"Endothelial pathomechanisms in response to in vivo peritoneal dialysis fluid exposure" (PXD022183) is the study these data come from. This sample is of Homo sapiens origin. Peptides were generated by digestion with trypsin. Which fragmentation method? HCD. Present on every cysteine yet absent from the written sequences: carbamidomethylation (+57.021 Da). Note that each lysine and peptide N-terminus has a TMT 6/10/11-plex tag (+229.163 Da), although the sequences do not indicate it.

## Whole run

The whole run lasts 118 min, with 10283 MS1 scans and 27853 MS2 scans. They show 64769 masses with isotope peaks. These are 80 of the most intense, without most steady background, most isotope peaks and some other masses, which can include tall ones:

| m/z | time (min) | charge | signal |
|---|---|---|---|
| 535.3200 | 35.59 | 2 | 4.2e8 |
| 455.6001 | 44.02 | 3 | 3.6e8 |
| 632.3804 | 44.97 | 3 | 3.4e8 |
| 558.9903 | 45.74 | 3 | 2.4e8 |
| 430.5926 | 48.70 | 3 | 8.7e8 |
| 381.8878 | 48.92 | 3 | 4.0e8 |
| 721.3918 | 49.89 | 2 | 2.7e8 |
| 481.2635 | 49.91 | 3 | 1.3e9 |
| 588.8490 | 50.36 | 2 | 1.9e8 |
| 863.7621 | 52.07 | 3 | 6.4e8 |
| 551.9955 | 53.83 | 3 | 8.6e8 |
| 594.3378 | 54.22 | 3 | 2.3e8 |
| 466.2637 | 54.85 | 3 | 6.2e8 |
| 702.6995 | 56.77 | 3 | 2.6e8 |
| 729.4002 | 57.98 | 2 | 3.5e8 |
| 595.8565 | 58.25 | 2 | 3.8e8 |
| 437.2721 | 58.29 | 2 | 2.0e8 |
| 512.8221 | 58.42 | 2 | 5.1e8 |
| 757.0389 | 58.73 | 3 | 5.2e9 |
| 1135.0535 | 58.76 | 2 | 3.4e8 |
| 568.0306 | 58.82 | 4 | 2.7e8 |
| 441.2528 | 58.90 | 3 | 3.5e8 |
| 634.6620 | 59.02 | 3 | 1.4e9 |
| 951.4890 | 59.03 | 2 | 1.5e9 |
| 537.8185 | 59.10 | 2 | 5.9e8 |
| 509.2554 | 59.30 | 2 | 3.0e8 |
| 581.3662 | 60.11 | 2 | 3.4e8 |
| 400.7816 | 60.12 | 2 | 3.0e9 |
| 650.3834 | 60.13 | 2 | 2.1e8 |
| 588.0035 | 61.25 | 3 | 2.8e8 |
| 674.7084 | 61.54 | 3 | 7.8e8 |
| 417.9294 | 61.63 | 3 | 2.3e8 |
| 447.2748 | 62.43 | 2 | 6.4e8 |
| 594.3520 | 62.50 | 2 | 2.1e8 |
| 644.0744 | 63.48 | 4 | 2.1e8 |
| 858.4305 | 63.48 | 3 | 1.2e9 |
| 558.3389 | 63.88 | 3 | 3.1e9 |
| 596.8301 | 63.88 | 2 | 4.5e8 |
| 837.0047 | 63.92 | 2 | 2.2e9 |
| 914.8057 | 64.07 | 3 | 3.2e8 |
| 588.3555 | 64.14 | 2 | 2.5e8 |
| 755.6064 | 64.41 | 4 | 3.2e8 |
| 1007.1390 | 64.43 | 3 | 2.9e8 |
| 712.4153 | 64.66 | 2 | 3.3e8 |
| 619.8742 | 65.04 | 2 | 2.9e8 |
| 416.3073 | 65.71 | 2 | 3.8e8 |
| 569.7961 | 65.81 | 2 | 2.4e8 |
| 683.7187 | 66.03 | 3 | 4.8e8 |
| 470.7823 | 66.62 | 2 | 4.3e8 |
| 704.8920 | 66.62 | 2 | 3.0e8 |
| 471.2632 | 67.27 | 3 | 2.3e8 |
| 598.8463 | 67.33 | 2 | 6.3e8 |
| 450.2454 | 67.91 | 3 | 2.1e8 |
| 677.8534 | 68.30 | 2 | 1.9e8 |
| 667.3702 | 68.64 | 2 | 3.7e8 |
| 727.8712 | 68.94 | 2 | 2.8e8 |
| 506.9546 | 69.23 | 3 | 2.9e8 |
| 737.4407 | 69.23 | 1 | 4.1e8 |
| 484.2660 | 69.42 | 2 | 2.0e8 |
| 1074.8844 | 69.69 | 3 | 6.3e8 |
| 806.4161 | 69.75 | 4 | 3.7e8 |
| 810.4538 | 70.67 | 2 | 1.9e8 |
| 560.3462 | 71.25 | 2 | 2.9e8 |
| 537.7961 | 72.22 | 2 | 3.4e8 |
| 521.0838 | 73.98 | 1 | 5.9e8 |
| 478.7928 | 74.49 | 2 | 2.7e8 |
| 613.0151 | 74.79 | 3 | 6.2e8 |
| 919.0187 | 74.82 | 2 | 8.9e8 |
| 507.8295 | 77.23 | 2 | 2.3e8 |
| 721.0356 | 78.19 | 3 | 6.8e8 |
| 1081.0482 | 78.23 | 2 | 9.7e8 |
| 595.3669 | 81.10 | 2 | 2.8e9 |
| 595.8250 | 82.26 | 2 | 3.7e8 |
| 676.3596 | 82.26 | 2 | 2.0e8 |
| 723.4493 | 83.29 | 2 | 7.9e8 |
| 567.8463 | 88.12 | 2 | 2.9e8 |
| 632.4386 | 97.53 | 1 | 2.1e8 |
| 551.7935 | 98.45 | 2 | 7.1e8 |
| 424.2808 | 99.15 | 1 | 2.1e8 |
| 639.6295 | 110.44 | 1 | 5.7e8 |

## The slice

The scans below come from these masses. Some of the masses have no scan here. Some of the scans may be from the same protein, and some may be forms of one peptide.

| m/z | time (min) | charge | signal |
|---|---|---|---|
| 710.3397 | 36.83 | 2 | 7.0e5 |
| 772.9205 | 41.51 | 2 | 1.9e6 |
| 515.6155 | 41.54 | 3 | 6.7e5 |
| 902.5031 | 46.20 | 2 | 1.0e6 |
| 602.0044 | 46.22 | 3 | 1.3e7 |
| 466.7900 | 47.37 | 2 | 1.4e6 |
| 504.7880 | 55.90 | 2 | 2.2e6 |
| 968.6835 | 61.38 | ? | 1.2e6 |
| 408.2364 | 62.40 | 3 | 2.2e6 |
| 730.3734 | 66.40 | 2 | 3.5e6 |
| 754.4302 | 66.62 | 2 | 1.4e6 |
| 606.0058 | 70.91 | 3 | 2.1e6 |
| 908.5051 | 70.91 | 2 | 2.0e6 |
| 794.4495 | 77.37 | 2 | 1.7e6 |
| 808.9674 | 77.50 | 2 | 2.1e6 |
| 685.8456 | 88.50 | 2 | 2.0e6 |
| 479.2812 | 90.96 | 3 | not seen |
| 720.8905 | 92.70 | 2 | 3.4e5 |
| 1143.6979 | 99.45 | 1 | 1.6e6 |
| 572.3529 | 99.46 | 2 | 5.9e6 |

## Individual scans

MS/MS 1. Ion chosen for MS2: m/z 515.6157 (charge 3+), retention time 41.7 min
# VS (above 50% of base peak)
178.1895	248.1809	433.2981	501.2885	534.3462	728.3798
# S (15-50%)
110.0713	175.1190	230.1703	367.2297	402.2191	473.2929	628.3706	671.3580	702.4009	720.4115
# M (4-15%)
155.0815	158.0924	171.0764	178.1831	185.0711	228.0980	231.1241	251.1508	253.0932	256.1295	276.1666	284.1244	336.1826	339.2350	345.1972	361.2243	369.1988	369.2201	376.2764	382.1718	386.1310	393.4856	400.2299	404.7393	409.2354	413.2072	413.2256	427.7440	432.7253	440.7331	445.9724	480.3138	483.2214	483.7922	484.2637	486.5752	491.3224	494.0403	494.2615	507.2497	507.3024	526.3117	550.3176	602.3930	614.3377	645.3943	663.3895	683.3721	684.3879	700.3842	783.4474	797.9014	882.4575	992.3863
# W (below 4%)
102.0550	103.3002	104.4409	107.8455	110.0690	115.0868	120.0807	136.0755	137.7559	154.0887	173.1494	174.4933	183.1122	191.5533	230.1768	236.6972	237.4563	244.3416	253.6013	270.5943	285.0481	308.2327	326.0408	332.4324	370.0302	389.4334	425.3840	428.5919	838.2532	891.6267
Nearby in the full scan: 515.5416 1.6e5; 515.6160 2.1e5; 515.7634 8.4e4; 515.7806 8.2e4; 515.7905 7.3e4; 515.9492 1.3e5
Fragment matches: imm(E) at 102.0550; internal P(ox)GG at 228.0980; intact tag at 230.1703; internal PGE at 284.1244; b1 at 345.1972; y1 at 376.2764; internal P(ox)GGPG at 382.1718; y6-H2O^2+ at 400.2299; b2 at 402.2191; y6^2+ at 409.2354; y2 at 433.2981; a3 at 473.2929; b3 at 501.2885; y3 at 534.3462; b4 at 614.3377; y4 at 663.3895; b5 at 671.3580; a6 at 700.3842; y5-H2O at 702.4009; y5 at 720.4115; b6 at 728.3798; b8 at 882.4575
What it could be:
1) DGVP(ox)GGPGETGK (strong, 90%)
Source protein: Collagen alpha-3(VI) chain (COL6A3, P12111)

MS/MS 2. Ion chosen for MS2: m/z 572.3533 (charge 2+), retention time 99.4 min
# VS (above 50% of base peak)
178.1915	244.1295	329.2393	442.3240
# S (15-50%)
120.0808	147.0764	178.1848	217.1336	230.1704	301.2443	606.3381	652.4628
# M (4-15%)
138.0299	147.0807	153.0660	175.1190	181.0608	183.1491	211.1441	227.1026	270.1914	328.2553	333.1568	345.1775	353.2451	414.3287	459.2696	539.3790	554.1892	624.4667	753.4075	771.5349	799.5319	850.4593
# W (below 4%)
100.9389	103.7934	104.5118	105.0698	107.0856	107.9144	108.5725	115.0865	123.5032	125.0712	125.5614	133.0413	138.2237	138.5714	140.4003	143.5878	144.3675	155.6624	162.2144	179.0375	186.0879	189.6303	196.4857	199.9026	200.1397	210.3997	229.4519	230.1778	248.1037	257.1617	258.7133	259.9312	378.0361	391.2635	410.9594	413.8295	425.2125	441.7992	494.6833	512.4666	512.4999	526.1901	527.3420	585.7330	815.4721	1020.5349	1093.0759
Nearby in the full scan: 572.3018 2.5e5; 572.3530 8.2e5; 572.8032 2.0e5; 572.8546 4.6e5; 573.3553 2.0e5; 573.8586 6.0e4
Fragment matches: imm(F) at 120.0808; y1 at 147.0764; internal IP-CO at 183.1491; internal IP at 211.1441; y2-NH3 at 227.1026; intact tag at 230.1704; y2 at 244.1295; a1 at 301.2443; b1 at 329.2393; y3 at 345.1775; a2 at 414.3287; b2 at 442.3240; b3 at 539.3790; a4 at 624.4667; b4 at 652.4628; a5 at 771.5349; b5 at 799.5319; y7 at 815.4721
What it could be:
1) VIPLFTPQ (very strong, 99%)
Source protein: All-trans-retinol dehydrogenase [NAD(+)] ADH1B (ADH1B, P00325) (or a close relative)

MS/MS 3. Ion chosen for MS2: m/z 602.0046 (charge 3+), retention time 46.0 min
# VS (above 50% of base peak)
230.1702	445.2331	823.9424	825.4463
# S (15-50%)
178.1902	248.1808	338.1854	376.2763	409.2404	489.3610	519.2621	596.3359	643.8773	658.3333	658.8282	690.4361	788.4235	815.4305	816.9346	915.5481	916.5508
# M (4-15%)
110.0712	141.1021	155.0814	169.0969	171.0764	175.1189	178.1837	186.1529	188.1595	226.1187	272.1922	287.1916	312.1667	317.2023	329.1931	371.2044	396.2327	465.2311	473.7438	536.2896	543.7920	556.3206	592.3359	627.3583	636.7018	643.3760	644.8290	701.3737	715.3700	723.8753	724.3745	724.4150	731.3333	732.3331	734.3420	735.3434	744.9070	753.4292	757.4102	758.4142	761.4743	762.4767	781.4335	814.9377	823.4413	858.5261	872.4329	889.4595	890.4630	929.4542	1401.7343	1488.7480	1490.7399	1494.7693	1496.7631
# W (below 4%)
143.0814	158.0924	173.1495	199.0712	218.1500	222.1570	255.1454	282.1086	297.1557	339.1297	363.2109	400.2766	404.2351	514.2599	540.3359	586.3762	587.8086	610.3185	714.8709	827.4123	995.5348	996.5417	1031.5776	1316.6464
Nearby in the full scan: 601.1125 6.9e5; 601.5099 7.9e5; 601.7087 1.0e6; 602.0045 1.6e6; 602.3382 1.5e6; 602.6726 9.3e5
Fragment matches: internal GPA at 226.1187; intact tag at 230.1702; b1 at 317.2023; b4^2+ at 338.1854; internal DRV at 371.2044; y1 at 376.2763; b2 at 404.2351; b6^2+ at 445.2331; b7-NH3^2+ at 465.2311; b7^2+ at 473.7438; y2 at 489.3610; b3 at 519.2621; y9-H2O^2+ at 556.3206; y3-NH3 at 586.3762; y10^2+ at 643.3760; b11^2+ at 658.3333; y4 at 690.4361; b12^2+ at 714.8709; b12^2+ isotope at 715.3700; b5-NH3 at 757.4102; y5 at 761.4743; y6 at 858.5261; b6-NH3 at 872.4329; b6 at 889.4595; b6 isotope at 890.4630; y7 at 915.5481; y7 isotope at 916.5508; b7-NH3 at 929.4542
What it could be:
1) SSDRVDGPASNLK (very strong, 99%)
Source protein: Collagen alpha-3(VI) chain (COL6A3, P12111)

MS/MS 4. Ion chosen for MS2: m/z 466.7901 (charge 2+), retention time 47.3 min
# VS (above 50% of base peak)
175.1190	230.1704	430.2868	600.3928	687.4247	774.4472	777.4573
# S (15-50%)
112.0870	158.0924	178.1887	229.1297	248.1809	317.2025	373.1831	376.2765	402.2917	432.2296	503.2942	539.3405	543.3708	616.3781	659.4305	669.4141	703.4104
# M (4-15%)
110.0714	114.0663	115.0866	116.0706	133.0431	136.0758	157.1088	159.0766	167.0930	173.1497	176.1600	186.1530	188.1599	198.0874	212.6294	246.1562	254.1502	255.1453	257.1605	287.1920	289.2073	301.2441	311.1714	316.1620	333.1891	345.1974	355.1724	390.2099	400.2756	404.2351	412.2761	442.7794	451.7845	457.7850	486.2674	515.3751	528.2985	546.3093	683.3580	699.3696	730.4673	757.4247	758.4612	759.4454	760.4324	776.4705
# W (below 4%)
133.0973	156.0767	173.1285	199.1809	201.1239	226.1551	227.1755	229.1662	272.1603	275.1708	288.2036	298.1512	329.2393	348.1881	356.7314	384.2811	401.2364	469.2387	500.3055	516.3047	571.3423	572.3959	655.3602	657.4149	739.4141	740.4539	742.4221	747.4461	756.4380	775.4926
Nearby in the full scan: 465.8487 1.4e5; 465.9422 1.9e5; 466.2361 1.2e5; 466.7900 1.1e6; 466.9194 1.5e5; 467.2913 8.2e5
Fragment matches: imm(R-NH3) at 112.0870; y1-H2O at 157.1088; y1-NH3 at 158.0924; internal SA at 159.0766; y1 at 175.1190; internal II-CO at 199.1809; internal II at 227.1755; y2-NH3 at 229.1297; intact tag at 230.1704; y2 at 246.1562; a1 at 289.2073; y3-NH3 at 316.1620; b1 at 317.2025; y3 at 333.1891; y4-NH3 at 373.1831; y4 at 390.2099; a2 at 402.2917; b2-H2O at 412.2761; b2 at 430.2868; prec-H2O^2+ at 457.7850; y5-NH3 at 486.2674; y5 at 503.2942; a3 at 515.3751; b3 at 543.3708; a4 at 572.3959; b4 at 600.3928; y6 at 616.3781; a5 at 659.4305; b5-H2O at 669.4141; b5 at 687.4247; a6 at 730.4673; b6-H2O at 740.4539; b6 at 758.4612
What it could be:
1) SIIGSAR (very strong, 99%)
Source protein: Large ribosomal subunit protein uL11m (MRPL11, Q9Y3B7)

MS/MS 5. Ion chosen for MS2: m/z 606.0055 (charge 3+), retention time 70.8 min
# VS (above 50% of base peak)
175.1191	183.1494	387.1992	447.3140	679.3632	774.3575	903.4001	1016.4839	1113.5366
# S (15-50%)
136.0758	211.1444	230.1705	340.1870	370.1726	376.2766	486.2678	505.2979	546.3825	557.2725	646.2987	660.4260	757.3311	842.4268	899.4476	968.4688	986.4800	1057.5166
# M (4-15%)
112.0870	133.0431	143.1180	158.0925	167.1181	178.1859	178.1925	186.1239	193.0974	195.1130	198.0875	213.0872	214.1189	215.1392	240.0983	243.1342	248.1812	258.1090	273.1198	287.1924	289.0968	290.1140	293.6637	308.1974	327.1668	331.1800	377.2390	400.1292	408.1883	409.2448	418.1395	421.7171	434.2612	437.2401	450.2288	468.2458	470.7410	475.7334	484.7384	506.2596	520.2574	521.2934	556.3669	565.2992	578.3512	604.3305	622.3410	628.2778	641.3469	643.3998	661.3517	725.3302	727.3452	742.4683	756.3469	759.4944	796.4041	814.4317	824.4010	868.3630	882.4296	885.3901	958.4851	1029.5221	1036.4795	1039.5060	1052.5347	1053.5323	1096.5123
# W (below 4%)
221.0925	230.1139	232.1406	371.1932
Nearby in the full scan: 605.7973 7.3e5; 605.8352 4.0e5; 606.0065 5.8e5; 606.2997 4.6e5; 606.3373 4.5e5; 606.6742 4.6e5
Fragment matches: imm(Y) at 136.0758; intact tag at 230.1705; b1 at 287.1924; y1 at 376.2766; b2 at 434.2612; y2 at 447.3140; b3 at 521.2934; y3 at 546.3825; b4-H2O at 604.3305; b4 at 622.3410; y4-NH3 at 643.3998; y4 at 660.4260; b5-H2O at 661.3517; b5 at 679.3632; y5-NH3 at 742.4683; y5 at 759.4944; a6 at 814.4317; b6 at 842.4268; b7 at 899.4476; a8 at 958.4851; b8-H2O at 968.4688; b8 at 986.4800; a9 at 1029.5221; b9-H2O at 1039.5060; b9 at 1057.5166
What it could be:
1) GFSTGYGSAVNVAK (very strong, 99%)
Source protein: All-trans-retinol dehydrogenase [NAD(+)] ADH1B (ADH1B, P00325) (or a close relative)

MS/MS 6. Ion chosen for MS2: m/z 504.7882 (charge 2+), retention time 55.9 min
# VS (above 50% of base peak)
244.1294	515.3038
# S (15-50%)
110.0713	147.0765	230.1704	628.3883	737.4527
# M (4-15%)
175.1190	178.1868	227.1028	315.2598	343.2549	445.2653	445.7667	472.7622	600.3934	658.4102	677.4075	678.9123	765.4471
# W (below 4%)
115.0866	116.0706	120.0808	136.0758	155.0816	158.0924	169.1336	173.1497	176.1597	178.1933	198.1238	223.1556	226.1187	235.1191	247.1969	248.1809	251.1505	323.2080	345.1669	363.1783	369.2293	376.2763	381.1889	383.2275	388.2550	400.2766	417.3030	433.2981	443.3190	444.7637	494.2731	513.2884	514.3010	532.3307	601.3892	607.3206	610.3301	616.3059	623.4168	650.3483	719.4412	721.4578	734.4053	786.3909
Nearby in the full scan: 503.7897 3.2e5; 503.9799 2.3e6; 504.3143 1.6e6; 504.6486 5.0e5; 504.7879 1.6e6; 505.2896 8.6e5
Fragment matches: imm(H) at 110.0713; y1 at 147.0765; internal LH-CO at 223.1556; y2-H2O at 226.1187; y2-NH3 at 227.1028; intact tag at 230.1704; internal HP at 235.1191; y2 at 244.1294; internal LH at 251.1505; a1 at 315.2598; b1 at 343.2549; y3-H2O at 363.1783; y3 at 381.1889; b5^2+ at 383.2275; b2 at 400.2766; y4 at 494.2731; b3 at 515.3038; a4 at 600.3934; b4 at 628.3883; a5 at 737.4527; b5 at 765.4471
What it could be:
1) IGDLHPQ (very strong, 98%)
Source protein: Collagen alpha-3(VI) chain (COL6A3, P12111)

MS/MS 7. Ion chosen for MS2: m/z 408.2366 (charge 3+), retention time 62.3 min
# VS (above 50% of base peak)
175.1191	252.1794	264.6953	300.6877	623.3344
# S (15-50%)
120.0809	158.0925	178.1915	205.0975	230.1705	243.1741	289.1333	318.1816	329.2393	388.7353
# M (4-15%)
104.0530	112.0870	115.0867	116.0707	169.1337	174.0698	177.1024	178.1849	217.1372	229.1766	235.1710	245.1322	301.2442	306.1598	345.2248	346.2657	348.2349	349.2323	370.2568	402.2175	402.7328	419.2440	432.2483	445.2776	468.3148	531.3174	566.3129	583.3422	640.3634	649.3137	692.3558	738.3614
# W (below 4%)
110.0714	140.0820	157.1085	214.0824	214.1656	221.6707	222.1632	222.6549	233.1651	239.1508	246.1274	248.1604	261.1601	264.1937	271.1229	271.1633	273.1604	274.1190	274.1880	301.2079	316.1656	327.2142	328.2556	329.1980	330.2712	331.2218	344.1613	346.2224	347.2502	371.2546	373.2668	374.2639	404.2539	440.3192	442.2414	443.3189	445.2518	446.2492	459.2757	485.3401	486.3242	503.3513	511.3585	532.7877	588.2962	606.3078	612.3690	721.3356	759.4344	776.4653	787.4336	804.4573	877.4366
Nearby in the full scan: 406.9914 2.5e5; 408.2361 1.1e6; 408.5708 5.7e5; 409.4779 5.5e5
Fragment matches: imm(M) at 104.0530; imm(R-NH3) at 112.0870; imm(F) at 120.0809; y1-H2O at 157.1085; y1-NH3 at 158.0925; y1 at 175.1191; internal GF-CO at 177.1024; internal GF at 205.0975; internal LM-CO at 217.1372; intact tag at 230.1705; internal FL-CO at 233.1651; b2^2+ at 243.1741; internal LM at 245.1322; internal FL at 261.1601; y2-NH3 at 289.1333; b3^2+ at 300.6877; a1 at 301.2442; y2 at 306.1598; internal GFL at 318.1816; b4^2+ at 329.1980; b1 at 329.2393; y3-NH3 at 402.2175; b5^2+ at 402.7328; y3 at 419.2440; b6^2+ at 459.2757; b2-NH3 at 468.3148; b2 at 485.3401; y4 at 566.3129; b3-NH3 at 583.3422; y5-NH3 at 606.3078; y5 at 623.3344; b4-NH3 at 640.3634; y6-NH3 at 721.3356; y6 at 738.3614; a5 at 776.4653; b5-NH3 at 787.4336; b5 at 804.4573; y7-NH3 at 877.4366
What it could be:
1) VRN(deam)GFLMR (very strong, 99%)
Source protein: Collagen alpha-3(VI) chain (COL6A3, P12111)

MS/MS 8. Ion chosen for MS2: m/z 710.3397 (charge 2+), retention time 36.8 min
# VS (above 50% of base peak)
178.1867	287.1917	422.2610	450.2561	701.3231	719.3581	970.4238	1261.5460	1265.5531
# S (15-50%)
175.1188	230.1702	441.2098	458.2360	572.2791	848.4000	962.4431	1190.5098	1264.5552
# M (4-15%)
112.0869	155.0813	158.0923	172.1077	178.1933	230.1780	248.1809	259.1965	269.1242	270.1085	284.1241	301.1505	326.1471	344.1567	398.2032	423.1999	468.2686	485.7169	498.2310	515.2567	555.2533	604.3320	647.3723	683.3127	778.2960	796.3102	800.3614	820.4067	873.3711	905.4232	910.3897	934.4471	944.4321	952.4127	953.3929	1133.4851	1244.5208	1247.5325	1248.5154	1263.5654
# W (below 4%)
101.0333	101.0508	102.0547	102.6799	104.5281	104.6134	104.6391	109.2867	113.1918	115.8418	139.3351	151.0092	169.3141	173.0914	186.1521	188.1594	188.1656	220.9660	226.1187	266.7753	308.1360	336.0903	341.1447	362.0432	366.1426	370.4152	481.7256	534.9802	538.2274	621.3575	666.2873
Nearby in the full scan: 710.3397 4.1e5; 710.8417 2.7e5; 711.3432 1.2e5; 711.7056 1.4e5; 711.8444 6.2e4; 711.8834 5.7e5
Fragment matches: imm(E) at 102.0547; imm(R-NH3) at 112.0869; internal PG at 155.0813; y1-NH3 at 158.0923; y1 at 175.1188; intact tag at 230.1702; a1 at 259.1965; internal GGPG at 269.1242; internal PGD at 270.1085; internal PGE at 284.1241; b1 at 287.1917; internal EGGP at 341.1447; y3-NH3 at 344.1567; a2 at 422.2610; y4-NH3 at 441.2098; b2 at 450.2561; y4 at 458.2360; y10^2+ at 485.7169; y5-NH3 at 498.2310; y5 at 515.2567; y6-NH3 at 555.2533; y6 at 572.2791; b4 at 604.3320; y7-H2O at 683.3127; y7 at 701.3231; b5 at 719.3581; a6 at 820.4067; b6 at 848.4000; y9 at 873.3711; b7 at 905.4232; a8 at 934.4471; b8-H2O at 944.4321; y10-H2O at 952.4127; y10-NH3 at 953.3929; b8 at 962.4431; y10 at 970.4238; y11 at 1133.4851
What it could be:
1) GYPGDEGGPGER (very strong, 99%)
Source protein: Collagen alpha-3(VI) chain (COL6A3, P12111)

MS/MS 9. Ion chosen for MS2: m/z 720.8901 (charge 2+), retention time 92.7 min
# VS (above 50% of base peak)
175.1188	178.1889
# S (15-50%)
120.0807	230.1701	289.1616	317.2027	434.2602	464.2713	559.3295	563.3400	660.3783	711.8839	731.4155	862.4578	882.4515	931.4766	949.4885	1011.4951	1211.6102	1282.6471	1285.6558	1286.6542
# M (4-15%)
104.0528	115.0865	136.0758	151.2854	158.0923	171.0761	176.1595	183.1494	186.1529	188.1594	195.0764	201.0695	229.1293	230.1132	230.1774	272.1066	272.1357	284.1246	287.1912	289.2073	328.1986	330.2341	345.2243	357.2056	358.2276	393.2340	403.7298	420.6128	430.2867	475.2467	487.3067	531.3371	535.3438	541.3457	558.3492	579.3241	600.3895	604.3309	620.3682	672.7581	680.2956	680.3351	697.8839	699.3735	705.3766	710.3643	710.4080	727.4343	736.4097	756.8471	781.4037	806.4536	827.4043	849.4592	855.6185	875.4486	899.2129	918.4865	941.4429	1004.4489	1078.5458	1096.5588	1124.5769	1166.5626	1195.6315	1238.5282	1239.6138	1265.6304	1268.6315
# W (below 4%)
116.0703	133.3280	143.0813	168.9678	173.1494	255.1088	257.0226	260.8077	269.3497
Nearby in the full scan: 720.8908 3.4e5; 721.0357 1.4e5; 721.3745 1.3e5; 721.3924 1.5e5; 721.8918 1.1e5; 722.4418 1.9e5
Fragment matches: imm(M) at 104.0528; imm(F) at 120.0807; y1-NH3 at 158.0923; y1 at 175.1188; y2-NH3 at 229.1293; intact tag at 230.1701; a1 at 289.2073; b1 at 317.2027; y3-NH3 at 328.1986; y3 at 345.2243; b2 at 430.2867; a3 at 531.3371; b3 at 559.3295; y5 at 579.3241; b4 at 660.3783; y6 at 710.3643; prec-H2O^2+ at 711.8839; b5 at 731.4155; y7 at 781.4037; b6 at 862.4578; y8 at 882.4515; b7-H2O at 931.4766; b7 at 949.4885; y9 at 1011.4951; b8-H2O at 1078.5458; b8 at 1096.5588; y10 at 1124.5769; b9 at 1195.6315
What it could be:
1) SLETAMSFVAR (very strong, 99%)
Source protein: Collagen alpha-3(VI) chain (COL6A3, P12111)

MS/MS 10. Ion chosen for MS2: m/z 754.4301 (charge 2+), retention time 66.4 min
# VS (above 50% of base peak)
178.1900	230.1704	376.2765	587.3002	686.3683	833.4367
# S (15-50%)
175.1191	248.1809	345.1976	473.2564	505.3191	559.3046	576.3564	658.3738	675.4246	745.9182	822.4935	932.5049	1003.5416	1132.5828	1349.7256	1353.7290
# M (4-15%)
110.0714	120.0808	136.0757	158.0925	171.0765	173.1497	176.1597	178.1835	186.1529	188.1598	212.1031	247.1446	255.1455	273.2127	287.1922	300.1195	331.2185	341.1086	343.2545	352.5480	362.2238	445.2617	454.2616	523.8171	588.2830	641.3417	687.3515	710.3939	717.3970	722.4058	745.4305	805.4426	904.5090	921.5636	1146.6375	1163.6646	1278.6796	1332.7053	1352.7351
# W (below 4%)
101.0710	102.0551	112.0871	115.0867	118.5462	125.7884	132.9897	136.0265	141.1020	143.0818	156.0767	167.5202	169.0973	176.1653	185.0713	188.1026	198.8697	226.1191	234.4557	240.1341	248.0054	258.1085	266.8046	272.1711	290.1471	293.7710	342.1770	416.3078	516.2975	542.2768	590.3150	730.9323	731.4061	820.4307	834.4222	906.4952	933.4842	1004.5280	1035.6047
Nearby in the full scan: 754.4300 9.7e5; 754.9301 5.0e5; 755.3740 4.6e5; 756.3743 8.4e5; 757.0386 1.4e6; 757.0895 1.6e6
Fragment matches: imm(Q) at 101.0710; imm(F) at 120.0808; intact tag at 230.1704; internal VF at 247.1446; internal QNV at 342.1770; b1 at 345.1976; y1 at 376.2765; a2 at 445.2617; b2 at 473.2564; y2 at 505.3191; a3 at 559.3046; y3 at 576.3564; b3 at 587.3002; a4 at 658.3738; y4 at 675.4246; b4 at 686.3683; prec-H2O^2+ at 745.4305; prec-NH3^2+ at 745.9182; a5 at 805.4426; y5 at 822.4935; b5 at 833.4367; a6 at 904.5090; y6 at 921.5636; b6 at 932.5049; b7 at 1003.5416; y7 at 1035.6047; b8 at 1132.5828; y8-NH3 at 1146.6375; y8 at 1163.6646
What it could be:
1) DQNVFVAQ(deam)K (very strong, 99%)
Source protein: Collagen alpha-3(VI) chain (COL6A3, P12111)

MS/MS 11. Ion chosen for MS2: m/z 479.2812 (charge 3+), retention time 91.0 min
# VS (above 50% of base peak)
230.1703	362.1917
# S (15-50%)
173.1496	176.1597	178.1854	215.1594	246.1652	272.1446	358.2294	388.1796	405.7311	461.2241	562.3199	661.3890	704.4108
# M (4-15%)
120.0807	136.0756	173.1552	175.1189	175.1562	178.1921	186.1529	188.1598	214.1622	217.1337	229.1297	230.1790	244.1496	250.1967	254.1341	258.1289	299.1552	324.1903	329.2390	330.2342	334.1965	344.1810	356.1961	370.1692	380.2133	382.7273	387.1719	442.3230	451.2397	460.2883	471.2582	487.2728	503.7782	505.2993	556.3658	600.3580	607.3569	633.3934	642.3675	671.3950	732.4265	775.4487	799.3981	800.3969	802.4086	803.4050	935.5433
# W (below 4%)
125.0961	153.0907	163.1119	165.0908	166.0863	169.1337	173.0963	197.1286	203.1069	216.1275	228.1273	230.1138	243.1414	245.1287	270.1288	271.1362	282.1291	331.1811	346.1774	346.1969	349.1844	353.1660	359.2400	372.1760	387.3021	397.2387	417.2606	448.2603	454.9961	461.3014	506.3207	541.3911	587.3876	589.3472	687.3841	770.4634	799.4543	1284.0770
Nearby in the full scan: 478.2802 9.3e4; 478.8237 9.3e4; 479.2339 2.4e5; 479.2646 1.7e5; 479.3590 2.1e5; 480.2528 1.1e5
Fragment matches: imm(F) at 120.0807; y1 at 175.1189; y2-NH3 at 229.1297; intact tag at 230.1703; a1 at 330.2342; b1 at 358.2294; y3 at 359.2400; y4 at 460.2883; b2 at 505.2993; b3 at 562.3199; y5-H2O at 589.3472; y5 at 607.3569; a4 at 633.3934; b4 at 661.3890; y6-NH3 at 687.3841; y6 at 704.4108; b5 at 732.4265; y7 at 775.4487
What it could be:
1) QFGVAPFTIAR (very strong, 99%)
Source protein: Collagen alpha-3(VI) chain (COL6A3, P12111)

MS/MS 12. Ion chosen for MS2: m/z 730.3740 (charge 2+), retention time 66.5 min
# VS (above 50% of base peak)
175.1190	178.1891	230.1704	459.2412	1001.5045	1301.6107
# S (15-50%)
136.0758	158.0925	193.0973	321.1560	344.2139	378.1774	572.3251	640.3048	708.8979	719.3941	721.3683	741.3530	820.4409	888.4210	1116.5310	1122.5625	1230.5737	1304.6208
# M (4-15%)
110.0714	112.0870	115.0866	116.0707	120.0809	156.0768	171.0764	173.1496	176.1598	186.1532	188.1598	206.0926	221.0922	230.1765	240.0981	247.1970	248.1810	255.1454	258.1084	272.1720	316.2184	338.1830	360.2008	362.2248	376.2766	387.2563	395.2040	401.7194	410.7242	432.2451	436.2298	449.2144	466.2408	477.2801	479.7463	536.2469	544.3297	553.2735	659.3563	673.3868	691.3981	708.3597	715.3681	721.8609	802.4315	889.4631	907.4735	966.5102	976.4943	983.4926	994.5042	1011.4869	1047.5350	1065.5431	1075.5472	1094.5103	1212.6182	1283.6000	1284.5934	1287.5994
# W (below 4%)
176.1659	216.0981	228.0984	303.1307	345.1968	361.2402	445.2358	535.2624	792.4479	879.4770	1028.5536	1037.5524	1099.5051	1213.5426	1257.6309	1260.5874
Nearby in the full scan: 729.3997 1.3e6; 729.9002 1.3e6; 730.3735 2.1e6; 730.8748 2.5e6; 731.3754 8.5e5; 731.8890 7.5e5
Fragment matches: imm(R-NH3) at 112.0870; imm(F) at 120.0809; imm(Y) at 136.0758; y1-NH3 at 158.0925; y1 at 175.1190; internal GY-CO at 193.0973; internal SAG at 216.0981; internal GY at 221.0922; intact tag at 230.1704; internal SSAG at 303.1307; a1 at 316.2184; y2-NH3 at 321.1560; y2 at 338.1830; b1 at 344.2139; y3-NH3 at 378.1774; y3 at 395.2040; y4-NH3 at 449.2144; b2 at 459.2412; y4 at 466.2408; y5-H2O at 535.2624; y5-NH3 at 536.2469; a3 at 544.3297; y5 at 553.2735; b3 at 572.3251; y6 at 640.3048; a4 at 691.3981; b4 at 719.3941; prec-H2O^2+ at 721.3683; prec-NH3^2+ at 721.8609; y7 at 741.3530; a5 at 792.4479; b5-H2O at 802.4315; b5 at 820.4409; a6 at 879.4770; y8 at 888.4210; b6-H2O at 889.4631; b6 at 907.4735; a7 at 966.5102; b7-H2O at 976.4943; y9-H2O at 983.4926; b7 at 994.5042; y9 at 1001.5045; a8 at 1037.5524; b8-H2O at 1047.5350; b8 at 1065.5431; y10-NH3 at 1099.5051; y10 at 1116.5310; b9 at 1122.5625
What it could be:
1) NN(deam)LFTSSAGYR (very strong, 99%)
Source protein: Collagen alpha-3(VI) chain (COL6A3, P12111)

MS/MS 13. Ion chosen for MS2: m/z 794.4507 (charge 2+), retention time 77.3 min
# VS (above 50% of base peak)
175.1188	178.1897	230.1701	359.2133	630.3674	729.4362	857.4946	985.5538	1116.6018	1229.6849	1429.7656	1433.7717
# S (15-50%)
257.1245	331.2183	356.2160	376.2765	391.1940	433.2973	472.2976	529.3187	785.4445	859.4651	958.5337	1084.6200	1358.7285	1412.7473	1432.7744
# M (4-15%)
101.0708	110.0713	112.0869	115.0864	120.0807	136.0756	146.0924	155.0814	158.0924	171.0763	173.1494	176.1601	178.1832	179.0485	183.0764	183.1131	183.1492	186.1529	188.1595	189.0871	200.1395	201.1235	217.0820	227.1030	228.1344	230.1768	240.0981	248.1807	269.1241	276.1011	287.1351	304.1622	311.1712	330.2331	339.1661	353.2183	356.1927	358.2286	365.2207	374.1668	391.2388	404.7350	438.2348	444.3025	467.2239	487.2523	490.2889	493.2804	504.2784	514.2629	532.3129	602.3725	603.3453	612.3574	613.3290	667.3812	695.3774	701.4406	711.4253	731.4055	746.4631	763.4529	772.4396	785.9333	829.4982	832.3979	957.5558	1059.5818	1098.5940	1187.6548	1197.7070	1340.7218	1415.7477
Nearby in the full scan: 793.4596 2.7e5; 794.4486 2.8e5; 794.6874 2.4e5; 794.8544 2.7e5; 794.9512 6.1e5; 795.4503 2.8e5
Fragment matches: imm(Q) at 101.0708; imm(R-NH3) at 112.0869; y1-NH3 at 158.0924; y1 at 175.1188; internal TV-H2O at 183.1131; internal SE-CO at 189.0871; internal VQ-CO at 200.1395; internal TV at 201.1235; internal SE at 217.0820; internal VQ at 228.1344; intact tag at 230.1701; internal QQ at 257.1245; y2-NH3 at 287.1351; y2 at 304.1622; a1 at 331.2183; internal VQQ at 356.1927; b1 at 359.2133; y3-NH3 at 374.1668; y3 at 391.1940; a2 at 444.3025; b2 at 472.2976; y4-NH3 at 487.2523; y4 at 504.2784; b3 at 529.3187; a4 at 602.3725; y5 at 603.3453; b4-H2O at 612.3574; b4 at 630.3674; a5 at 701.4406; b5-H2O at 711.4253; b5 at 729.4362; y6 at 731.4055; prec-H2O^2+ at 785.4445; prec-NH3^2+ at 785.9333; a6 at 829.4982; b6 at 857.4946; y7 at 859.4651; a7 at 957.5558; y8 at 958.5337; b7 at 985.5538; y9 at 1059.5818; b8 at 1084.6200; y10-H2O at 1098.5940; y10 at 1116.6018; b9 at 1197.7070; y11 at 1229.6849
What it could be:
1) Q(deam)LGTVQQVISER (very strong, 99%)
Source protein: Collagen alpha-3(VI) chain (COL6A3, P12111)

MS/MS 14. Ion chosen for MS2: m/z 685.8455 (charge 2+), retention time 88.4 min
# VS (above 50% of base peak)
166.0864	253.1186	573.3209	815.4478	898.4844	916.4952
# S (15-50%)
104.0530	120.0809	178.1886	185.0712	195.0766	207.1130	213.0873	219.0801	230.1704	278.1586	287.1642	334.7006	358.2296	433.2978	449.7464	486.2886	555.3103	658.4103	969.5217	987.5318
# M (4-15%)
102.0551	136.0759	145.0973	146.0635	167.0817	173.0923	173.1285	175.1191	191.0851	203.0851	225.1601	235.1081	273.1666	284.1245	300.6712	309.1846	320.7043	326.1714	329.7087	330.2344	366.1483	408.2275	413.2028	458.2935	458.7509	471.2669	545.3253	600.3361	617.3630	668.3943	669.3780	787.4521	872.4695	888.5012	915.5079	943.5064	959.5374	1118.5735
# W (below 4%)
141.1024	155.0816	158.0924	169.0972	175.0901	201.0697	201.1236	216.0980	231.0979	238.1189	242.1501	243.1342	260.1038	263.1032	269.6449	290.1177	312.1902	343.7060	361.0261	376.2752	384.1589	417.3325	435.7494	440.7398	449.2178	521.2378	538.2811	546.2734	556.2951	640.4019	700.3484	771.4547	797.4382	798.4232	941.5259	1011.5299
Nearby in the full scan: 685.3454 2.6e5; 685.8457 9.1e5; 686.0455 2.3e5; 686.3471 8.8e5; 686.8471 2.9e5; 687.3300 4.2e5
Fragment matches: imm(E) at 102.0551; imm(M) at 104.0530; imm(F) at 120.0809; internal TA-CO at 145.0973; internal TA-H2O at 155.0816; y1 at 166.0864; internal TA at 173.0923; internal SL-CO at 173.1285; internal AM-CO at 175.0901; internal MS-CO at 191.0851; internal MS-H2O at 201.0697; internal SL at 201.1236; internal AM at 203.0851; internal ET-H2O at 213.0873; internal QS at 216.0980; internal MS at 219.0801; intact tag at 230.1704; internal ET at 231.0979; y2-H2O at 235.1081; internal LE at 243.1342; y2 at 253.1186; internal AMS at 290.1177; a1 at 330.2344; b1 at 358.2296; y3-H2O at 366.1483; y3 at 384.1589; a2 at 458.2935; b2 at 486.2886; a3 at 545.3253; b3-H2O at 555.3103; b3-NH3 at 556.2951; b3 at 573.3209; b4-H2O at 668.3943; b4-NH3 at 669.3780; a5 at 787.4521; b5-H2O at 797.4382; b5-NH3 at 798.4232; b5 at 815.4478; a6 at 888.5012; b6-H2O at 898.4844; b6 at 916.4952; a7 at 959.5374; b7-H2O at 969.5217; b7 at 987.5318; b8 at 1118.5735
What it could be:
1) QQSLETAMSF (very strong, 99%)
Source protein: Collagen alpha-3(VI) chain (COL6A3, P12111)

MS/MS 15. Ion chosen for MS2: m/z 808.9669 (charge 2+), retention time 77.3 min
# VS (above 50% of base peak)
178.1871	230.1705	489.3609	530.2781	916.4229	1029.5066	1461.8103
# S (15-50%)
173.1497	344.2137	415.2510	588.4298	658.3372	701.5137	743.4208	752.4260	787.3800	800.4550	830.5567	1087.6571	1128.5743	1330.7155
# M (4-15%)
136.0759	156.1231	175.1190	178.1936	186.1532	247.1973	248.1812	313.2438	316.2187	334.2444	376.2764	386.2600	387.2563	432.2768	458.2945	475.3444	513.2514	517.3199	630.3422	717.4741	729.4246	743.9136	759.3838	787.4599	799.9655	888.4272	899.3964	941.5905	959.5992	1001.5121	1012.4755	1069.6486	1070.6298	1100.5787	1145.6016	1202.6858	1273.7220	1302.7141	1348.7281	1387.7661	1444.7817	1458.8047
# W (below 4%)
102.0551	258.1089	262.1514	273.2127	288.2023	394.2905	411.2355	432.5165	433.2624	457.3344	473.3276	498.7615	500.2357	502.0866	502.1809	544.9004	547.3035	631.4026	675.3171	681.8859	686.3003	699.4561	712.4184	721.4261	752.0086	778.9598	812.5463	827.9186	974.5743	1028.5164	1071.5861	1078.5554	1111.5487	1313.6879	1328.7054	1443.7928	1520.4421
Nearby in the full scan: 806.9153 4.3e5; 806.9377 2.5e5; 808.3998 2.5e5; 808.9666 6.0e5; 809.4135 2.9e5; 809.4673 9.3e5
Fragment matches: imm(E) at 102.0551; intact tag at 230.1705; internal QE at 258.1089; a1 at 316.2187; b1 at 344.2137; a2 at 387.2563; b2 at 415.2510; internal VK at 457.3344; y2 at 489.3609; internal QEEL at 500.2357; internal DQEE at 502.1809; b3-NH3 at 513.2514; b3 at 530.2781; y3 at 588.4298; a4 at 630.3422; b4 at 658.3372; y4 at 701.5137; b9^2+ at 743.4208; a5 at 759.3838; b5 at 787.3800; prec-H2O^2+ at 799.9655; prec-NH3^2+ at 800.4550; y5-H2O at 812.5463; y5 at 830.5567; a6 at 888.4272; b6-NH3 at 899.3964; b6 at 916.4229; y6-H2O at 941.5905; y6 at 959.5992; a7 at 1001.5121; b7-NH3 at 1012.4755; b7 at 1029.5066; y7-H2O at 1069.6486; y7-NH3 at 1070.6298; y7 at 1087.6571; a8 at 1100.5787; b8-NH3 at 1111.5487; b8 at 1128.5743; y8 at 1202.6858; y9 at 1273.7220
What it could be:
1) NADQEELVKI (very strong, 99%)
Source protein: Collagen alpha-3(VI) chain (COL6A3, P12111)

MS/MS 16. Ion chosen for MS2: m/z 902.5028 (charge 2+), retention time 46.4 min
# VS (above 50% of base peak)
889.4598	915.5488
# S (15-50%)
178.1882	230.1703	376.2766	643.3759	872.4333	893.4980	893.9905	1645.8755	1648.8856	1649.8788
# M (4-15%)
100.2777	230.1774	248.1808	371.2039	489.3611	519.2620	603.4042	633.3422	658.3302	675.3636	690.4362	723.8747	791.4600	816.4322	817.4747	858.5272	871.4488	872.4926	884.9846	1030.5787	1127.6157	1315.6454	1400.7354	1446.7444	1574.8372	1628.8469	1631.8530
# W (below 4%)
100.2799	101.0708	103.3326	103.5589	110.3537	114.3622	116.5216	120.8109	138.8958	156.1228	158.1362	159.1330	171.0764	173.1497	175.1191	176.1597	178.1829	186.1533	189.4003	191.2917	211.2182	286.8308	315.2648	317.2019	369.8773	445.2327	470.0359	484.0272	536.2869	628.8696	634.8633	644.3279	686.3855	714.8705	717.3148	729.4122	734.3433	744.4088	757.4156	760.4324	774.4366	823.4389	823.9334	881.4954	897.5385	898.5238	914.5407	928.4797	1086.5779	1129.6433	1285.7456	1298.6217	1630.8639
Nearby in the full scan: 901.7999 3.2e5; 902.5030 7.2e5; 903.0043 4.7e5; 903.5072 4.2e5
The same neutral mass as scan 3, at another charge and at about the same time. Shared peaks include that scan's b11^2+, b12^2+, y1, y2, y4, y6, y7 and y10^2+.
Fragment matches: intact tag at 230.1703; b1 at 317.2019; internal DRV at 371.2039; y1 at 376.2766; b6^2+ at 445.2327; y2 at 489.3611; b3 at 519.2620; y3 at 603.4042; y10-NH3^2+ at 634.8633; y10^2+ at 643.3759; b11^2+ at 658.3302; b4 at 675.3636; y4 at 690.4362; b12^2+ at 714.8705; y12^2+ at 744.4088; b5 at 774.4366; y6 at 858.5272; b6-H2O at 871.4488; b6-NH3 at 872.4333; b6 at 889.4598; prec-H2O^2+ at 893.4980; prec-NH3^2+ at 893.9905; y7-H2O at 897.5385; y7-NH3 at 898.5238; y7 at 915.5488; b7-H2O at 928.4797; y8 at 1030.5787; y9 at 1129.6433; y10 at 1285.7456; b11-NH3 at 1298.6217; b11 at 1315.6454
What it could be:
1) SSDRVDGPASNLK (very strong, 99%)
Source protein: Collagen alpha-3(VI) chain (COL6A3, P12111)

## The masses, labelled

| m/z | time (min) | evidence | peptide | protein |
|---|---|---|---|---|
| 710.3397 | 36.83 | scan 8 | GYPGDEGGPGER | COL6A3 |
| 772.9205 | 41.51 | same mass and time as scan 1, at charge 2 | DGVP(ox)GGPGETGK | COL6A3 |
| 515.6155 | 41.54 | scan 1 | DGVP(ox)GGPGETGK | COL6A3 |
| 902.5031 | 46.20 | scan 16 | SSDRVDGPASNLK | COL6A3 |
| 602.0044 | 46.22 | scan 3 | SSDRVDGPASNLK | COL6A3 |
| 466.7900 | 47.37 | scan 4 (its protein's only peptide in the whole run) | SIIGSAR | MRPL11 (rests on one peptide) |
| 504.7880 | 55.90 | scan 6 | IGDLHPQ | COL6A3 |
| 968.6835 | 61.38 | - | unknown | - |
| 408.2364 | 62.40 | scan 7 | VRN(deam)GFLMR | COL6A3 |
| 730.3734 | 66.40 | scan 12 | NN(deam)LFTSSAGYR | COL6A3 |
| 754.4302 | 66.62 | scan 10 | DQNVFVAQ(deam)K | COL6A3 |
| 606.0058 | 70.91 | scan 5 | GFSTGYGSAVNVAK | ADH1B (or a close relative) |
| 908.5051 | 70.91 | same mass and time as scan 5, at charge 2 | GFSTGYGSAVNVAK | ADH1B (or a close relative) |
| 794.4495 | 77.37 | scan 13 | Q(deam)LGTVQQVISER | COL6A3 |
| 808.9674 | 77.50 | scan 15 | NADQEELVKI | COL6A3 |
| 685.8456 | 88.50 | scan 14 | QQSLETAMSF | COL6A3 |
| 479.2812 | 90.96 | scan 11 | QFGVAPFTIAR | COL6A3 |
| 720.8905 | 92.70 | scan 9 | SLETAMSFVAR | COL6A3 |
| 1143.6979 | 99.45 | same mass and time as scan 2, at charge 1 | VIPLFTPQ | ADH1B (or a close relative) |
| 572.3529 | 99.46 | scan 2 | VIPLFTPQ | ADH1B (or a close relative) |

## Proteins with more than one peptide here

- Scans 1, 3, 6, 7, 8, 9, 10, 11, 12, 13, 14, 15 and 16: 12 peptides of Collagen alpha-3(VI) chain (COL6A3, P12111). These scans cover residues 534-544, 952-964, 1002-1008, 1193-1204, 1361-1381, 1848-1856, 2062-2073, 2185-2196, 2484-2496 and 2502-2509 of its 3177 residues.
- Scans 2 and 5: 2 peptides of All-trans-retinol dehydrogenase [NAD(+)] ADH1B (ADH1B, P00325). These scans cover residues 90-97 and 176-189 of its 375 residues. Each could also come from a close relative.